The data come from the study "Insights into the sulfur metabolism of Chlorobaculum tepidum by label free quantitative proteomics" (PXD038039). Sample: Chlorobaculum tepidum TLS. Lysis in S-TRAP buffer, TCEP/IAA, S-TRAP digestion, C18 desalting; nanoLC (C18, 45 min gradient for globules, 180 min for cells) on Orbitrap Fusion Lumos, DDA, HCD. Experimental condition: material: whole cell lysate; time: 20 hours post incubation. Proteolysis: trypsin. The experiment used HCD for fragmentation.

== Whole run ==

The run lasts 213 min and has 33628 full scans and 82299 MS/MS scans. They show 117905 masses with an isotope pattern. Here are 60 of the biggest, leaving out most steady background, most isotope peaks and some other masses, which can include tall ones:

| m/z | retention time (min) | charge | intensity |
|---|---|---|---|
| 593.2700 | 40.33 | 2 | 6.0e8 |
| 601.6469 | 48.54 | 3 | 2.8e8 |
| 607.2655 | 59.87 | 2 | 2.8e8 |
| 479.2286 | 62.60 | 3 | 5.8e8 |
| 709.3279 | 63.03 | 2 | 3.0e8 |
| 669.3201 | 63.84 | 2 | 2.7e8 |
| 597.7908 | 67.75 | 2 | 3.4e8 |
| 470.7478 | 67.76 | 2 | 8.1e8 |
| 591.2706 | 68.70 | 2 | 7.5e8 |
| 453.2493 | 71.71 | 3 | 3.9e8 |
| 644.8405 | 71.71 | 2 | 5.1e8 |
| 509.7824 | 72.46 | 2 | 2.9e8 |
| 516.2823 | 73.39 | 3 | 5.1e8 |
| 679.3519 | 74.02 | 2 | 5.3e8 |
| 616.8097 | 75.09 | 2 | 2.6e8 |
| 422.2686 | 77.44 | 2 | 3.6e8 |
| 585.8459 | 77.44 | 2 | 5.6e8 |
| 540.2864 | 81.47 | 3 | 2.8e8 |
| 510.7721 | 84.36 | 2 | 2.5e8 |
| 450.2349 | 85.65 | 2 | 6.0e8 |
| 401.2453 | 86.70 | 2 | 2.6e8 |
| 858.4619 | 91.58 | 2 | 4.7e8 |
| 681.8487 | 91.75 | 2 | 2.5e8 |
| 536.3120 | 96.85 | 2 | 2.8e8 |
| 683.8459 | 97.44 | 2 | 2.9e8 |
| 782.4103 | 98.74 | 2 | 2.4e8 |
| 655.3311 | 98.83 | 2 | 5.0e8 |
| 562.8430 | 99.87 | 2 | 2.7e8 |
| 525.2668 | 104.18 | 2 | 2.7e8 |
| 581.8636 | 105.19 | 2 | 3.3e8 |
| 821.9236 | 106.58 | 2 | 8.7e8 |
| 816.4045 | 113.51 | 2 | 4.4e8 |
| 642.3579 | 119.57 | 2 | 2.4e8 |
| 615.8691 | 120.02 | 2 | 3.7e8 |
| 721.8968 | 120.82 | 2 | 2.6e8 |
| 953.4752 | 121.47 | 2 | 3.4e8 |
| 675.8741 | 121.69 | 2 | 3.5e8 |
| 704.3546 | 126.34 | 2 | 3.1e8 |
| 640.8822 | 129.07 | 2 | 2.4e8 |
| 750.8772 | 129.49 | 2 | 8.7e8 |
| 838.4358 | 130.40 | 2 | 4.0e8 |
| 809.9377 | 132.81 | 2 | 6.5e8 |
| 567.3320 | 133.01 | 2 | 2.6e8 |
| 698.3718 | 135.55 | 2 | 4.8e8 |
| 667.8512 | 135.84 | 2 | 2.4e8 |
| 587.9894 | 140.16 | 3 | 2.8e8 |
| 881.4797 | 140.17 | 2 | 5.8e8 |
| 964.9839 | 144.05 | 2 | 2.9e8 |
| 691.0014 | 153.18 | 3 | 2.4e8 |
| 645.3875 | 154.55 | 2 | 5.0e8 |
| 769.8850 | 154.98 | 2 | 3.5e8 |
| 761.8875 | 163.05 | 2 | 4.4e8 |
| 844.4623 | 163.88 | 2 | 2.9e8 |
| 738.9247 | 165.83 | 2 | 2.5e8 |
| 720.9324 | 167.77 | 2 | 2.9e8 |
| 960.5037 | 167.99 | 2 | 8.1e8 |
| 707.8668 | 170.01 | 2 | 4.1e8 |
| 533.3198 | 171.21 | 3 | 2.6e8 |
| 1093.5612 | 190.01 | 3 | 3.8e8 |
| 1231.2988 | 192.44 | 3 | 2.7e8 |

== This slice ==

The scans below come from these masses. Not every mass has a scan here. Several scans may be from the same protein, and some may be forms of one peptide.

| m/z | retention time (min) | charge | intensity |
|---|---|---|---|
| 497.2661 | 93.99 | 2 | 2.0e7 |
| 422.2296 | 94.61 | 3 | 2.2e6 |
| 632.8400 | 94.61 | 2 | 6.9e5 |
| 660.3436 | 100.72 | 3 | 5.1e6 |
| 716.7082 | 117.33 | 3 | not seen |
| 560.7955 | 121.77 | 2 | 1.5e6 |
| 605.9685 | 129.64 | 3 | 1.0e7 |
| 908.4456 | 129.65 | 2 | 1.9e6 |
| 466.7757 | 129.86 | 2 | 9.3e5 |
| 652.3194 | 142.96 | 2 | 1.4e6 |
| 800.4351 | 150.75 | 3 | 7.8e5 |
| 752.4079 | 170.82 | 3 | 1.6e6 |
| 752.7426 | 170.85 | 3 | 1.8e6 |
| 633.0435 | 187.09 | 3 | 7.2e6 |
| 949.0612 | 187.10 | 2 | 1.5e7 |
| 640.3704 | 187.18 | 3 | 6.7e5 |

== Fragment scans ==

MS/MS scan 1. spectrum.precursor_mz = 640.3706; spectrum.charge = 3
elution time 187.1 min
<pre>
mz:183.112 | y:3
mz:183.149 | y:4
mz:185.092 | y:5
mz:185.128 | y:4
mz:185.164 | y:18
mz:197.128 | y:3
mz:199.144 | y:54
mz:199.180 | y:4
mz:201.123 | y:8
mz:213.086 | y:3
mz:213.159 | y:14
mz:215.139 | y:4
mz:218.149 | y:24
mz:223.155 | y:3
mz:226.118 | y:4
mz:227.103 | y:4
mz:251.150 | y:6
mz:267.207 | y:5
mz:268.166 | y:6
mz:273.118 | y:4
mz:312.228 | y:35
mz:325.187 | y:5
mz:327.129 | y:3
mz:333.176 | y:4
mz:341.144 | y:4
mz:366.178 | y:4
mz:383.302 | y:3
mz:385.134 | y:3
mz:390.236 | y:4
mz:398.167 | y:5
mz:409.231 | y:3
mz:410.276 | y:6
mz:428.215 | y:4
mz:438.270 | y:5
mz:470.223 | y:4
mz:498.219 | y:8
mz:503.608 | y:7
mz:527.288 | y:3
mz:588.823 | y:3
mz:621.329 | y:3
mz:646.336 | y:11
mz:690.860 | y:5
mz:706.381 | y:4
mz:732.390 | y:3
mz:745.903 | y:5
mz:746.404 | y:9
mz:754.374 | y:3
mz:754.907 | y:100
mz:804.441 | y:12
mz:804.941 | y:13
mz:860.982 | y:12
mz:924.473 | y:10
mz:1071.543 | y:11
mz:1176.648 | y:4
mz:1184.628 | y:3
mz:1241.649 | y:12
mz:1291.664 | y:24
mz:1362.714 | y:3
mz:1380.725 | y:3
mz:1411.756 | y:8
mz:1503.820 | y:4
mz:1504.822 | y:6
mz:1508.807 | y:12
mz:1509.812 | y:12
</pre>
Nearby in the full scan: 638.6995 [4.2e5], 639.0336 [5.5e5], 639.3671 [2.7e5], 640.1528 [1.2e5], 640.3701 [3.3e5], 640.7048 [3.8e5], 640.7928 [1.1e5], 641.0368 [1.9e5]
Possible sequences:
- VVLVPGLGLFGLGLSAADAK with a sodium ion in place of a proton (+21.982 Da); the site is not settled - 90%
From: Oxidoreductase, short-chain dehydrogenase/reductase family (CT1774, Q8KBL2)
Marked peaks: int(VL-CO) = 185.164, int(VP) = 197.128, b2 = 199.144, y2-NH3 = 201.123, int(VL) = 213.159, y2 = 218.149, int(PGL) = 268.166, b3 = 312.228, int(PGLG) = 325.187, int(PGLGL) = 438.270, y13++ = 621.329, y15++ = 706.381, y16-H2O++ = 745.903, y8 = 754.374, y16++ = 754.907, y17++ = 804.441, y17++ 13C = 804.941, y18++ = 860.982, y10 = 924.473, y11 = 1071.543, y12 = 1184.628, y13 = 1241.649, y15 = 1411.756, y16 = 1508.807, y16 13C = 1509.812

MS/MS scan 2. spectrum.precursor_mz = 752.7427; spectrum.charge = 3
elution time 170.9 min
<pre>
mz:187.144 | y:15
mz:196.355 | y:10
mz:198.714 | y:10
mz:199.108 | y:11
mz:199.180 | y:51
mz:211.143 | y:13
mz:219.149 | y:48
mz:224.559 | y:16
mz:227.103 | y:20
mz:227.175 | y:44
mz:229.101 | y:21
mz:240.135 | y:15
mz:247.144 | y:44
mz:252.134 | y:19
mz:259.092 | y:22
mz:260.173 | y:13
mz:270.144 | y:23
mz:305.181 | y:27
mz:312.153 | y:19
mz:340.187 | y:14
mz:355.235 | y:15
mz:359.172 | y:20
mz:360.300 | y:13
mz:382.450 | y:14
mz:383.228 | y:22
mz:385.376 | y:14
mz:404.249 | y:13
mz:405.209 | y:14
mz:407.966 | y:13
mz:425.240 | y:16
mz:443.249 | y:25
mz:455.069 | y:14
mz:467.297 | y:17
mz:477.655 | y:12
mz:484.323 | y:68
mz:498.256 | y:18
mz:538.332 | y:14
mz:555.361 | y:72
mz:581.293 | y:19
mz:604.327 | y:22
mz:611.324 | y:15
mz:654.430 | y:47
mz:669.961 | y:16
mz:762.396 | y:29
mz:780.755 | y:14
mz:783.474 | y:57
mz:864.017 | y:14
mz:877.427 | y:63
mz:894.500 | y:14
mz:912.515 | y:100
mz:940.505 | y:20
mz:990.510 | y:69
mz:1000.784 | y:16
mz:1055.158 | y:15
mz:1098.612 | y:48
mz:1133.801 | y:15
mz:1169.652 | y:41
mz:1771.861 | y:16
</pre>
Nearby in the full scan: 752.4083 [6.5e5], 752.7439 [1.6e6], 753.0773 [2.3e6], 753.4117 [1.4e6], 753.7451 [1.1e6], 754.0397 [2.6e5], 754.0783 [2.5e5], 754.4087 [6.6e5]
Possible sequences:
- VFASAPMPTAIASVEEVAPIVR via the M+1 peak - 90%
From: Oxidoreductase, short-chain dehydrogenase/reductase family (CT1774, Q8KBL2)
Marked peaks: int(PT) = 199.108, int(PI) = 211.143, a2 = 219.149, int(PM) = 229.101, b2 = 247.144, int(PTA-H2O) = 252.134, int(EE) = 259.092, int(PTA) = 270.144, int(PTAI) = 383.228, b4 = 405.209, y4-NH3 = 467.297, y4 = 484.323, y5-NH3 = 538.332, y5 = 555.361, int(PMPTAI) = 611.324, y6 = 654.430, y7 = 783.474, y8-H2O = 894.500, y8 = 912.515, y10 = 1098.612, y11 = 1169.652

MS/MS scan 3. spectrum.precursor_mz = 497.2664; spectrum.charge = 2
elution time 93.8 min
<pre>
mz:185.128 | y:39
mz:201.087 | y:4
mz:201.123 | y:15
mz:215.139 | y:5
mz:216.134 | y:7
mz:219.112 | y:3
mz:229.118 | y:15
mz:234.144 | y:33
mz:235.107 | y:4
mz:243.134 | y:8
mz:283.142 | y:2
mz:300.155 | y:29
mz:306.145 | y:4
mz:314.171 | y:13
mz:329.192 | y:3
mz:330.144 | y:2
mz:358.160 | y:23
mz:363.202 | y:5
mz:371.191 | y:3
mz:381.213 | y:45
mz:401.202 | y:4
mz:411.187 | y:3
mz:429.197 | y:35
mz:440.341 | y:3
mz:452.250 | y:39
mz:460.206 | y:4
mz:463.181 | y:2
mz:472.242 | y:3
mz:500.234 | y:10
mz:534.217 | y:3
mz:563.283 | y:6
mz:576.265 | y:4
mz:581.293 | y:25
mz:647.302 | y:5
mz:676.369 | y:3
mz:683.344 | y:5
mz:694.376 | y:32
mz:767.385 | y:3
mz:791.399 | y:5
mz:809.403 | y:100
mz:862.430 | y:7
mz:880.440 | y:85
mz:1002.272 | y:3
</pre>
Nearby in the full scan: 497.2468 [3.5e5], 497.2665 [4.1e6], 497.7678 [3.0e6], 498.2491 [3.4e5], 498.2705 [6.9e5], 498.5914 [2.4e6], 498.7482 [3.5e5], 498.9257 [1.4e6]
Possible sequences:
- IADLEAFSK - 99%
From: Oxidoreductase, short-chain dehydrogenase/reductase family (CT1774, Q8KBL2)
Marked peaks: b2 = 185.128, int(EA) = 201.087, int(DL-CO) = 201.123, int(LE-CO) = 215.139, y2-H2O = 216.134, int(AF) = 219.112, int(DL) = 229.118, y2 = 234.144, int(FS) = 235.107, int(LE) = 243.134, b3 = 300.155, int(AFS) = 306.145, int(LEA) = 314.171, int(DLE) = 358.160, y3-H2O = 363.202, y3 = 381.213, int(ADLE) = 429.197, y4 = 452.250, y5-H2O = 563.283, y5 = 581.293, y6-H2O = 676.369, y6 = 694.376, y7-H2O = 791.399, y7 = 809.403, y8-H2O = 862.430, y8 = 880.440

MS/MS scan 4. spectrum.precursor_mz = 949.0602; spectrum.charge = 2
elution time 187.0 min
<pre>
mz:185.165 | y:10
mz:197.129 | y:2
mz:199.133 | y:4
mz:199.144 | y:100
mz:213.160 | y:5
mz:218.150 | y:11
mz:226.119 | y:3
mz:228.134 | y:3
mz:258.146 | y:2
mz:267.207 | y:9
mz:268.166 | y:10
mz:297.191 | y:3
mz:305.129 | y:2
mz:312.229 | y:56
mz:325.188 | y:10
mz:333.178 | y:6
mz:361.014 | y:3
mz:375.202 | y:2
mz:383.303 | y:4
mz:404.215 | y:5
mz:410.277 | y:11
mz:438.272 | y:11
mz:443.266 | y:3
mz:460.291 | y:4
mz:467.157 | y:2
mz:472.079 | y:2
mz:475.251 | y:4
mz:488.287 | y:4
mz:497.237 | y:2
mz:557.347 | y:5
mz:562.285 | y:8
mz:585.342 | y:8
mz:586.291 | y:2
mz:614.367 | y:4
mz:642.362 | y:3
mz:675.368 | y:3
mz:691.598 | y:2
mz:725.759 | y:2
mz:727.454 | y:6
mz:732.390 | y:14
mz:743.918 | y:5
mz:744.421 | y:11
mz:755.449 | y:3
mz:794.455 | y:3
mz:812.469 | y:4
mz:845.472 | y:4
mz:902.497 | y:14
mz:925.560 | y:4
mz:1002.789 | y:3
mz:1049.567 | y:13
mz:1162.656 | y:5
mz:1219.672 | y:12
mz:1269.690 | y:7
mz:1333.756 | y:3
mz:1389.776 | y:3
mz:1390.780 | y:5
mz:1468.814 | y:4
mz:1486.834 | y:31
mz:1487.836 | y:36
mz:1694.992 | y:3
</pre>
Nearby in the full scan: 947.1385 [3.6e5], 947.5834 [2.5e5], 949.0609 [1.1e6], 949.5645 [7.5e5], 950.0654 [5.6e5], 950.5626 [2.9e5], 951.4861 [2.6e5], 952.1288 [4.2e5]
Against scan 1, the neutral mass is about 21.98 Da lighter. Shared peaks include that scan's b2, b3 and y2. Shifted by that mass: scan 1's y8 to 732.390, y10 to 902.497, y11 to 1049.567, y12 to 1162.656, y13 to 1219.672.
Possible sequences:
- VVLVPGLGLFGLGLSAADAK - 99%
From: Oxidoreductase, short-chain dehydrogenase/reductase family (CT1774, Q8KBL2)
Marked peaks: int(VL-CO) = 185.165, int(VP) = 197.129, b2 = 199.144, int(VL) = 213.160, y2 = 218.150, int(GLG) = 228.134, int(GLS) = 258.146, int(PGL) = 268.166, b3 = 312.229, int(PGLG) = 325.188, y3 = 333.178, int(GLFG) = 375.202, y4 = 404.215, int(PGLGL) = 438.272, y5 = 475.251, y6 = 562.285, int(PGLGLF) = 585.342, y7 = 675.368, y8 = 732.390, y16++ = 743.918, y9 = 845.472, y10 = 902.497, y11 = 1049.567, y12 = 1162.656, y13 = 1219.672, y15 = 1389.776, y15 13C = 1390.780, y16-H2O = 1468.814, y16 = 1486.834, y16 13C = 1487.836

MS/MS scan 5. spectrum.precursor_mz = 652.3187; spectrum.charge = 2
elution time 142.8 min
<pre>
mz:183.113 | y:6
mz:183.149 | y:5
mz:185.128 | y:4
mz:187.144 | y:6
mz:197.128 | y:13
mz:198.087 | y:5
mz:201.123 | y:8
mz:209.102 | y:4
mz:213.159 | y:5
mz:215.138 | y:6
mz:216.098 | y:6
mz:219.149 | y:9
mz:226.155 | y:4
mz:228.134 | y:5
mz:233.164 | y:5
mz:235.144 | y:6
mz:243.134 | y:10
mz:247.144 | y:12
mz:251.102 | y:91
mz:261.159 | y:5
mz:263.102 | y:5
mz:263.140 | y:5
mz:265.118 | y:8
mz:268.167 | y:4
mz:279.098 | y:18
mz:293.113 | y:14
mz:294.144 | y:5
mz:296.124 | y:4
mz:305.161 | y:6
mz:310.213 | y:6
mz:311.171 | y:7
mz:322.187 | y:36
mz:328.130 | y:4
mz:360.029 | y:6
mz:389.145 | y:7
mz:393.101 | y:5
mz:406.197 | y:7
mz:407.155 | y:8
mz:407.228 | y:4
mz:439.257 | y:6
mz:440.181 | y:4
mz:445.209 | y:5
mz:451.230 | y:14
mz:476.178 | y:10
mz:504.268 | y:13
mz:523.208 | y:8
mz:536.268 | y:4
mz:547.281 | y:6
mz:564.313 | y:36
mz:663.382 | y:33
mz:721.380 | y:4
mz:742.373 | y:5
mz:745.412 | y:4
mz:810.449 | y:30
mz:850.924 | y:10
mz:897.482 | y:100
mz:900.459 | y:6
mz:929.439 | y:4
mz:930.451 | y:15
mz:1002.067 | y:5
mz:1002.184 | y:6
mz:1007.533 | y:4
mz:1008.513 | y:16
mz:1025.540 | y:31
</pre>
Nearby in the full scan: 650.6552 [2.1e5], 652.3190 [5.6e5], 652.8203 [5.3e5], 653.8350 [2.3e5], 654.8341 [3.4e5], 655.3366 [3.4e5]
Possible sequences:
- DYQSFVLEFR - 99%
From: Oxidoreductase, short-chain dehydrogenase/reductase family (CT1774, Q8KBL2)
Marked peaks: int(QS-H2O) = 198.087, int(VL) = 213.159, int(LE-CO) = 215.138, int(QS) = 216.098, int(FV-CO) = 219.149, int(LE) = 243.134, int(FV) = 247.144, a2 = 251.102, b2 = 279.098, y2-NH3 = 305.161, y2 = 322.187, b3-H2O = 389.145, b3 = 407.155, y3 = 451.230, b4-H2O = 476.178, y8-H2O++ = 504.268, y4-NH3 = 547.281, y4 = 564.313, y5 = 663.382, y6 = 810.449, y7 = 897.482, y8-H2O = 1007.533, y8-NH3 = 1008.513, y8 = 1025.540

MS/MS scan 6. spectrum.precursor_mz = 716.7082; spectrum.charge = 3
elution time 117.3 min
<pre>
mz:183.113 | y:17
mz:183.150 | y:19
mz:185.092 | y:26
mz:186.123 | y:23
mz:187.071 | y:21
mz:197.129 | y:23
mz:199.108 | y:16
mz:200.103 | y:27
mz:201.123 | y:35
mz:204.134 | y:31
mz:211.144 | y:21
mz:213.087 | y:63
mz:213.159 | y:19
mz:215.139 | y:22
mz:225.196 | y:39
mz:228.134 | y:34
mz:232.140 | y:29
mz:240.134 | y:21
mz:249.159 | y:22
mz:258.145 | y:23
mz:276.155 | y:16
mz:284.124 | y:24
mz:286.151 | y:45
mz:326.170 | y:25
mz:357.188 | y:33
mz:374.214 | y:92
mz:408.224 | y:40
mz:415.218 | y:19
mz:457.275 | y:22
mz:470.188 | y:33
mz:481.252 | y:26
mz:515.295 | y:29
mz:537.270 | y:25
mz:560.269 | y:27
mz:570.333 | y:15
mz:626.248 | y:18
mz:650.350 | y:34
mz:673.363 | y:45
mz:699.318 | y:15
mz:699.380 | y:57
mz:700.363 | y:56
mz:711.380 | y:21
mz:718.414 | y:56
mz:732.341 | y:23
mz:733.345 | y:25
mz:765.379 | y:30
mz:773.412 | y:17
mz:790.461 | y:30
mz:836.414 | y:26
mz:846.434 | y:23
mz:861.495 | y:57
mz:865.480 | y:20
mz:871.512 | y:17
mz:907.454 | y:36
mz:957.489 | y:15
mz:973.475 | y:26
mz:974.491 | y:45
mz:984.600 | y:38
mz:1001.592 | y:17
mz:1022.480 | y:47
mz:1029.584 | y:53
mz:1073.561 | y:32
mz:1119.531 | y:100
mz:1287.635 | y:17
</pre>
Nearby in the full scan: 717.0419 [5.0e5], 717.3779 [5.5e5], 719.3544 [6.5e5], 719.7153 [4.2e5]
Possible sequences:
- TKNHPLVAPAPDAADLEGFGK - 99%
From: Oxidoreductase, short-chain dehydrogenase/reductase family (CT1774, Q8KBL2)
Marked peaks: y2-H2O = 186.123, y2 = 204.134, int(APA) = 240.134, int(APD) = 284.124, y4 = 408.224, int(PDAAD) = 470.188, b4 = 481.252, b10++ = 515.295, y5 = 537.270, y11++ = 560.269, y6 = 650.350, y7 = 765.379, b7 = 790.461, y8 = 836.414, b8 = 861.495, y9 = 907.454, a10 = 1001.592, y10 = 1022.480, b10 = 1029.584, y11 = 1119.531, y13 = 1287.635

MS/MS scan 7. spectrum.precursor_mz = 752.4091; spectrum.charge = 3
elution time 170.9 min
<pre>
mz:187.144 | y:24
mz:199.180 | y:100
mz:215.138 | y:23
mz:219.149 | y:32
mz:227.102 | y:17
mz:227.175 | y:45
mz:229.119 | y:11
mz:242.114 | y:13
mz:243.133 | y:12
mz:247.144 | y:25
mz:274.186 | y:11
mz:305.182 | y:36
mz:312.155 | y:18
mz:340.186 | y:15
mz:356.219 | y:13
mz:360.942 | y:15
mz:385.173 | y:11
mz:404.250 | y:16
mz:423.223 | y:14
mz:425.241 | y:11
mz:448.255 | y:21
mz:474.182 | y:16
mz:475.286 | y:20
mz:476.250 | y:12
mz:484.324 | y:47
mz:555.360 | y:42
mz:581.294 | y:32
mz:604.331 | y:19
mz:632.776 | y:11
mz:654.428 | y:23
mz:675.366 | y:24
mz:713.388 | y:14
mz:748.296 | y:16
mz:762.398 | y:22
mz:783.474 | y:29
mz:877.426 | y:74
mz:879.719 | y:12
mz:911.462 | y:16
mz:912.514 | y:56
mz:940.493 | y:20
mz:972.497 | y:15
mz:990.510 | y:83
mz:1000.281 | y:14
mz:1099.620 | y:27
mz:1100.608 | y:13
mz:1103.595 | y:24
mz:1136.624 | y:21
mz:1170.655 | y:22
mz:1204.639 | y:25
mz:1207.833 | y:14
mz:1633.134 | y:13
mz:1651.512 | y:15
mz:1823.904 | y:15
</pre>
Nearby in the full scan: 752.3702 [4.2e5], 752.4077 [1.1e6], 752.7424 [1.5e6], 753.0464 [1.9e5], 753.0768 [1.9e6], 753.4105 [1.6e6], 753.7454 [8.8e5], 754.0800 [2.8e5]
Possible sequences:
- VFASAPMPTAIASVEEVAPIVR - 90%
From: Oxidoreductase, short-chain dehydrogenase/reductase family (CT1774, Q8KBL2)
Marked peaks: a2 = 219.149, b2 = 247.144, y2 = 274.186, a5 = 448.255, b5 = 476.250, y4 = 484.324, y5 = 555.360, y6 = 654.428, y7 = 783.474, y8 = 912.514
Probably mixed in: IIESITGPEITIIDSAEAVASK, charge 3, m/z 753.08; its peaks: b2 = 227.175, y3 = 305.182, b3 = 356.219, y4 = 404.250, y5 = 475.286, y6 = 604.331, y7 = 675.366, y8 = 762.398, y9 = 877.426, b9 = 940.493, y10 = 990.510, y11 = 1103.595, y12 = 1204.639

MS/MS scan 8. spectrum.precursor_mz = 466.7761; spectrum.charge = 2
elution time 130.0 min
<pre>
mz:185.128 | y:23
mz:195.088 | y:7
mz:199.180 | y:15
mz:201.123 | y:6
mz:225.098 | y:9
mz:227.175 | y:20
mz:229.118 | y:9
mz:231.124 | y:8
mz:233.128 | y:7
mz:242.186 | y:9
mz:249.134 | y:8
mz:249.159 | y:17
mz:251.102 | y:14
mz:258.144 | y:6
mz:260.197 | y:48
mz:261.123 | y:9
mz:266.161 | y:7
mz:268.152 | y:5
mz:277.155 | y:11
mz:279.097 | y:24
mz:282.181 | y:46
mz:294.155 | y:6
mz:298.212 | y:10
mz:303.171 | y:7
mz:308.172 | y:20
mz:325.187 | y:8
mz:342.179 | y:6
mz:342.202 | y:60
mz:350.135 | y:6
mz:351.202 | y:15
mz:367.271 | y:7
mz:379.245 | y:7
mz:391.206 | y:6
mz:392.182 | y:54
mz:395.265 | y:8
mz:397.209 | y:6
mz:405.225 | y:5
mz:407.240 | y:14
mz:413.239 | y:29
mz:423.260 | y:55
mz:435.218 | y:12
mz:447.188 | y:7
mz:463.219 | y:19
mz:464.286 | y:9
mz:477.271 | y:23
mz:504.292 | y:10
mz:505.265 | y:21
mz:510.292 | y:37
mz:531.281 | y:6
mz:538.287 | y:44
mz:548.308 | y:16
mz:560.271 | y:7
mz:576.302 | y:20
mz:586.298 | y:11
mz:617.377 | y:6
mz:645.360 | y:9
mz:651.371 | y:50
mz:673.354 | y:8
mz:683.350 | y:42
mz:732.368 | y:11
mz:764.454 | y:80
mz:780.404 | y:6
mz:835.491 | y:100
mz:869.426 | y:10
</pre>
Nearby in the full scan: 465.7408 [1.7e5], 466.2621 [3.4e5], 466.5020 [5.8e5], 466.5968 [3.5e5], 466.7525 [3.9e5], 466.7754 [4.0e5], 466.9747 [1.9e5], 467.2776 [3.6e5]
Possible sequences:
- PALLDYLK - 99%
From: Oxidoreductase, short-chain dehydrogenase/reductase family (CT1774, Q8KBL2)
Marked peaks: y2-H2O = 242.186, y2 = 260.197, b3 = 282.181, int(ALL) = 298.212, int(LLD) = 342.202, a4 = 367.271, int(LDY) = 392.182, b4 = 395.265, int(ALLD) = 413.239, y3 = 423.260, int(LLDY) = 505.265, b5 = 510.292, y4 = 538.287, a6 = 645.360, y5 = 651.371, b6 = 673.354, y6 = 764.454, y7 = 835.491

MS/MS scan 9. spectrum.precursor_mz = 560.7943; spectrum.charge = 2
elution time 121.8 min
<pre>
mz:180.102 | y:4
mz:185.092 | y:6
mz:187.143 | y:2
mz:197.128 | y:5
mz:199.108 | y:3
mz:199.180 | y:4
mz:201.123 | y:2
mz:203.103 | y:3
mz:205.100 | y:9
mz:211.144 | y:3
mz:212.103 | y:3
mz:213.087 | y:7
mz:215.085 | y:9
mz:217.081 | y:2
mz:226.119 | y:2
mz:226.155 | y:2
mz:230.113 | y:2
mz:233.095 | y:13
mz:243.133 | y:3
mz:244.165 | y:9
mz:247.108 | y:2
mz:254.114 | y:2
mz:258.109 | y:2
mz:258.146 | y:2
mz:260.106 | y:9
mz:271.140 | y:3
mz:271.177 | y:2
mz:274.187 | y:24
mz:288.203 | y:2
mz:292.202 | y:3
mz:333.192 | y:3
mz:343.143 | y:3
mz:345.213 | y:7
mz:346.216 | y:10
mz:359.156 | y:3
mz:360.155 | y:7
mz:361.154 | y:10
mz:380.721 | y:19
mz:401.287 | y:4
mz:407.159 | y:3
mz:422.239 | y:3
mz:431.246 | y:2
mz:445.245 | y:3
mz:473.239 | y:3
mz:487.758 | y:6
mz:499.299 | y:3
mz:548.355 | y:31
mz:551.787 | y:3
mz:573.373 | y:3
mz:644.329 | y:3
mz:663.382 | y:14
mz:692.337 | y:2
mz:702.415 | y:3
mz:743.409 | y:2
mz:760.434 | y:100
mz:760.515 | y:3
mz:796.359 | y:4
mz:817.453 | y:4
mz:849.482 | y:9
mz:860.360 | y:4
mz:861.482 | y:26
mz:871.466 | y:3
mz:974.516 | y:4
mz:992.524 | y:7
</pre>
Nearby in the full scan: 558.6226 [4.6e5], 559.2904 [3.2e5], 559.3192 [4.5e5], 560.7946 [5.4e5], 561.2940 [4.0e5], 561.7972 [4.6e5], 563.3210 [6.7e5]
Possible sequences:
- GAMTPDFIIR - 99%
From: Oxidoreductase, short-chain dehydrogenase/reductase family (CT1774, Q8KBL2)
Marked peaks: int(PD-CO) = 185.092, int(TP) = 199.108, int(MT-CO) = 205.100, int(PD) = 213.087, int(MT-H2O) = 215.085, int(MT) = 233.095, b3 = 260.106, y2-NH3 = 271.177, y2 = 288.203, b4-H2O = 343.143, int(PDF) = 360.155, b4 = 361.154, y6++ = 380.721, y3 = 401.287, y7-H2O++ = 422.239, y7++ = 431.246, int(PDFI) = 473.239, y8-H2O++ = 487.758, y4 = 548.355, parent-H2O++ = 551.787, y5 = 663.382, y6-NH3 = 743.409, y6 = 760.434, y7 = 861.482, y8-H2O = 974.516, y8 = 992.524
Probably mixed in: NGVFESVLVR, charge 2, m/z 560.31; its peaks: b3 = 271.140, y2 = 274.187, y5 = 573.373, y6 = 702.415, y7 = 849.482

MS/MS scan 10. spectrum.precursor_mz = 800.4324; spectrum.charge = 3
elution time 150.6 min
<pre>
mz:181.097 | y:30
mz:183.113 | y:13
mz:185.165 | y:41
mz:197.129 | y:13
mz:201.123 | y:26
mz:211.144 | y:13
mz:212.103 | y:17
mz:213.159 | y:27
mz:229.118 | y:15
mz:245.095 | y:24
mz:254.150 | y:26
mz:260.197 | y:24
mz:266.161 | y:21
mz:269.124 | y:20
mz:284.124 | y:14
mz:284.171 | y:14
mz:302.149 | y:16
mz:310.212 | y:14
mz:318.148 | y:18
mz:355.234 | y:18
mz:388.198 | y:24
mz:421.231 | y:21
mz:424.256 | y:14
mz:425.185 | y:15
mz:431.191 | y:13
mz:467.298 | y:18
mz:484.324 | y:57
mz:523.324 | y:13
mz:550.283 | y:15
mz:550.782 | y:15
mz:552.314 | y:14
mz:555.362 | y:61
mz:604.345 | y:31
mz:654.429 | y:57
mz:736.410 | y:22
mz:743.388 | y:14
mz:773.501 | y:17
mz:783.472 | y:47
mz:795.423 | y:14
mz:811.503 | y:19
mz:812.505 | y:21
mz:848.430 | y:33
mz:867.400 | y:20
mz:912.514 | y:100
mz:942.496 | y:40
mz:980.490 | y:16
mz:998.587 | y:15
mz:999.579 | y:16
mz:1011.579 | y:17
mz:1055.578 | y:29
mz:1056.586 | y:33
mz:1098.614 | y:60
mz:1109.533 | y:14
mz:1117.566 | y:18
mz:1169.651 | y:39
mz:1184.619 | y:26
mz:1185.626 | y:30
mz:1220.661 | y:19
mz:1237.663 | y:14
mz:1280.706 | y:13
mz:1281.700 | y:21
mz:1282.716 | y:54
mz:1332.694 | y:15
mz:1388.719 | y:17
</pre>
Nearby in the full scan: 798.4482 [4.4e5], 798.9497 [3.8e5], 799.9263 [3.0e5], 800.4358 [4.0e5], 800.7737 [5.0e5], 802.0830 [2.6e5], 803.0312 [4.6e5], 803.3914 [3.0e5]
Relative to scan 7, the neutral mass is about 144.07 Da heavier. Shared peaks include that scan's y4, y5, y6, y7 and y8.
Possible sequences:
- KVFASAPM(ox)PTAIASVEEVAPIVR - 90%
From: Oxidoreductase, short-chain dehydrogenase/reductase family (CT1774, Q8KBL2)
Marked peaks: int(IV-CO) = 185.165, int(VE-CO) = 201.123, b2-NH3 = 211.144, int(IV) = 213.159, int(VE) = 229.118, int(PM(ox)) = 245.095, int(PIV) = 310.212, y4-NH3 = 467.298, y4 = 484.324, b11-H2O++ = 550.283, b11-H2O++ 13C = 550.782, y5 = 555.362, b6 = 604.345, y6 = 654.429, y7 = 783.472, b8 = 848.430, y8 = 912.514, y9 = 1011.579, y10 = 1098.614, b11 = 1117.566, y11 = 1169.651, b14 = 1388.719

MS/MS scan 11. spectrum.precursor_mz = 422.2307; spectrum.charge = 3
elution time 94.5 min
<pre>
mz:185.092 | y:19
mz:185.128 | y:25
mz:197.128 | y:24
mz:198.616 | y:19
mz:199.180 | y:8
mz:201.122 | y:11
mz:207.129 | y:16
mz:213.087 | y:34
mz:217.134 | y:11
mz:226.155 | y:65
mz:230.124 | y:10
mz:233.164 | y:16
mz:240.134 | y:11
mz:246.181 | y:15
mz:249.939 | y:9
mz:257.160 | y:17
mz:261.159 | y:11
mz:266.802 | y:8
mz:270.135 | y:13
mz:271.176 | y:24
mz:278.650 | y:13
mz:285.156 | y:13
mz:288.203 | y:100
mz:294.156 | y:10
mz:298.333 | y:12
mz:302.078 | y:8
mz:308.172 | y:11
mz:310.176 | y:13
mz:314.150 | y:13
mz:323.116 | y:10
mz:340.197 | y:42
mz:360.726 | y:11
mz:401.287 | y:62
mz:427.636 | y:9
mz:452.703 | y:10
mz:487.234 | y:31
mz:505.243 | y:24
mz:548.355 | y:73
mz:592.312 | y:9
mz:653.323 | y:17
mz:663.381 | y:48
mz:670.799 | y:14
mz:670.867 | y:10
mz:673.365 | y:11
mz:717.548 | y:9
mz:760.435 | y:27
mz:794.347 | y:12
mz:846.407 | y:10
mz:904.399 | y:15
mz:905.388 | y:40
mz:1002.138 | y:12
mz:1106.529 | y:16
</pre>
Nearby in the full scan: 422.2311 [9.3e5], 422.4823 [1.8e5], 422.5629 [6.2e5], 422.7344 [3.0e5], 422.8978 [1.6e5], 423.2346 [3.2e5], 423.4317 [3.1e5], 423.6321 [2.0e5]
Compared with scan 9, the neutral mass is about 144.10 Da heavier. Recurring here: scan 9's y2, y3, y4, y5 and y6. Shifted by that mass: scan 9's b4 to 505.243 (b5 here).
Possible sequences:
- KGAM(ox)TPDFIIR - 99%
From: Oxidoreductase, short-chain dehydrogenase/reductase family (CT1774, Q8KBL2)
Marked peaks: b3-NH3 = 240.134, b3 = 257.160, y2-NH3 = 271.176, y2 = 288.203, b4-CH4SO = 340.197, y3 = 401.287, b5-H2O = 487.234, b5 = 505.243, y4 = 548.355, b7-CH4SO = 653.323, y5 = 663.381, y6 = 760.435

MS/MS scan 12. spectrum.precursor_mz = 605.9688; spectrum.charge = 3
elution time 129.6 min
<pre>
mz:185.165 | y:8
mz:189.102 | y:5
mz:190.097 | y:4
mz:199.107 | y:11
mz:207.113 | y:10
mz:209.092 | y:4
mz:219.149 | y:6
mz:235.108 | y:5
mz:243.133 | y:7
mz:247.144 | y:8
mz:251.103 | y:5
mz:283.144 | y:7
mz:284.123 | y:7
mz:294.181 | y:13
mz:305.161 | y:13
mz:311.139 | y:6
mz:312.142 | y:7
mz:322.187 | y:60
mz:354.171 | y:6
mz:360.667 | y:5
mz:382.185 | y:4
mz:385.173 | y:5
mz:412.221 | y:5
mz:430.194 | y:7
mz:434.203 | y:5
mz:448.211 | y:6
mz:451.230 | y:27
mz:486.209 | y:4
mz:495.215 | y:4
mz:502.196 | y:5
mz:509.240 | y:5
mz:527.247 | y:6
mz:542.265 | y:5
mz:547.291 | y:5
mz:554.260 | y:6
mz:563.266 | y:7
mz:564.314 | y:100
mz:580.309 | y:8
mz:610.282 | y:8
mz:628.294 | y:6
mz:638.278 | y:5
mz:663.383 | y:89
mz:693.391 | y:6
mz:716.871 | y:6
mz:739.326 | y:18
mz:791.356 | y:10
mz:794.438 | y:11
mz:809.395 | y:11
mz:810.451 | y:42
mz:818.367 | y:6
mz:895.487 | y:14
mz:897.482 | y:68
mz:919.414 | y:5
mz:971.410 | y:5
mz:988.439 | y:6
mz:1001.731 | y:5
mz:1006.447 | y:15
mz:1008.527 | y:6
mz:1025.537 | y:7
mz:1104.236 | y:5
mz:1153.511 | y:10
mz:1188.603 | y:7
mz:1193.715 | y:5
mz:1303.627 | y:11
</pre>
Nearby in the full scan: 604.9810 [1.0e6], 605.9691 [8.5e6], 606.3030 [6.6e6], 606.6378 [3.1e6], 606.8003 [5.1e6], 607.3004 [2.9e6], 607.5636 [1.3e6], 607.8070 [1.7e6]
Relative to scan 5, this peptide measures about 512.26 Da heavier. Shared peaks include that scan's y2, y3, y4, y5, y6, y7 and y8. Moved by the same mass: that scan's b2 to 791.356 (b7 here), b3 to 919.414 (b8 here).
Possible sequences:
- TPGEKDYQSFVLEFR - 99%
From: Oxidoreductase, short-chain dehydrogenase/reductase family (CT1774, Q8KBL2)
Marked peaks: b2 = 199.107, int(SF-CO) = 207.113, int(FV-CO) = 219.149, int(SF) = 235.108, int(LE) = 243.133, int(FV) = 247.144, int(PGE) = 284.123, y2-NH3 = 305.161, y2 = 322.187, b4 = 385.173, int(PGEK) = 412.221, int(GEKD) = 430.194, y3-NH3 = 434.203, y3 = 451.230, b9-NH3++ = 495.215, int(PGEKD) = 527.247, y4-NH3 = 547.291, y4 = 564.314, b6-H2O = 610.282, b6 = 628.294, y5 = 663.383, b7 = 791.356, y13++ = 809.395, y6 = 810.451, y7 = 897.482, b8 = 919.414, b9-H2O = 988.439, b9 = 1006.447, y8 = 1025.537, b10 = 1153.511, y9 = 1188.603, y10 = 1303.627
Probably mixed in: DAMTTLLEYR, charge 2, m/z 606.80; its peaks: y4 = 580.309, y5 = 693.391, y6 = 794.438, y7 = 895.487

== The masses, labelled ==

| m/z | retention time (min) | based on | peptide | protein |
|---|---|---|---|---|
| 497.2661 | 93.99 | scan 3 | IADLEAFSK | Oxidoreductase, short-chain dehydrogenase/reductase family (Q8KBL2) |
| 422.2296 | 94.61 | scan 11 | KGAM(ox)TPDFIIR | Oxidoreductase, short-chain dehydrogenase/reductase family (Q8KBL2) |
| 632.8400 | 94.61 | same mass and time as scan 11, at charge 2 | KGAM(ox)TPDFIIR | Oxidoreductase, short-chain dehydrogenase/reductase family (Q8KBL2) |
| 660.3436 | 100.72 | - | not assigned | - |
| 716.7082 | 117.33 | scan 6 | TKNHPLVAPAPDAADLEGFGK | Oxidoreductase, short-chain dehydrogenase/reductase family (Q8KBL2) |
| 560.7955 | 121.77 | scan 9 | GAMTPDFIIR | Oxidoreductase, short-chain dehydrogenase/reductase family (Q8KBL2) |
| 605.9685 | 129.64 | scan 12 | TPGEKDYQSFVLEFR | Oxidoreductase, short-chain dehydrogenase/reductase family (Q8KBL2) |
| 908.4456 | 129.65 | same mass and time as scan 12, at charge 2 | TPGEKDYQSFVLEFR | Oxidoreductase, short-chain dehydrogenase/reductase family (Q8KBL2) |
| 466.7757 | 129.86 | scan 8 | PALLDYLK | Oxidoreductase, short-chain dehydrogenase/reductase family (Q8KBL2) |
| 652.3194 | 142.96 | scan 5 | DYQSFVLEFR | Oxidoreductase, short-chain dehydrogenase/reductase family (Q8KBL2) |
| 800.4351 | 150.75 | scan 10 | KVFASAPM(ox)PTAIASVEEVAPIVR | Oxidoreductase, short-chain dehydrogenase/reductase family (Q8KBL2) |
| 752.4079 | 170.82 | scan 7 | VFASAPMPTAIASVEEVAPIVR | Oxidoreductase, short-chain dehydrogenase/reductase family (Q8KBL2) |
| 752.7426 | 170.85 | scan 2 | VFASAPMPTAIASVEEVAPIVR via the M+1 peak | Oxidoreductase, short-chain dehydrogenase/reductase family (Q8KBL2) |
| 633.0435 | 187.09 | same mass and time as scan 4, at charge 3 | VVLVPGLGLFGLGLSAADAK | Oxidoreductase, short-chain dehydrogenase/reductase family (Q8KBL2) |
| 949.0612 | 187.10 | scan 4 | VVLVPGLGLFGLGLSAADAK | Oxidoreductase, short-chain dehydrogenase/reductase family (Q8KBL2) |
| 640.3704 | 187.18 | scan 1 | VVLVPGLGLFGLGLSAADAK and a sodium ion in place of a proton (+21.982 Da), position not fixed by the fragments | Oxidoreductase, short-chain dehydrogenase/reductase family (Q8KBL2) |

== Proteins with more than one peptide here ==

- Scans 1, 2, 3, 4, 5, 6, 7, 8, 9, 10, 11 and 12: 10 peptides of Oxidoreductase, short-chain dehydrogenase/reductase family (CT1774, Q8KBL2). These scans cover residues 240-262, 270-284, 287-335 and 372-391 of its 694 residues.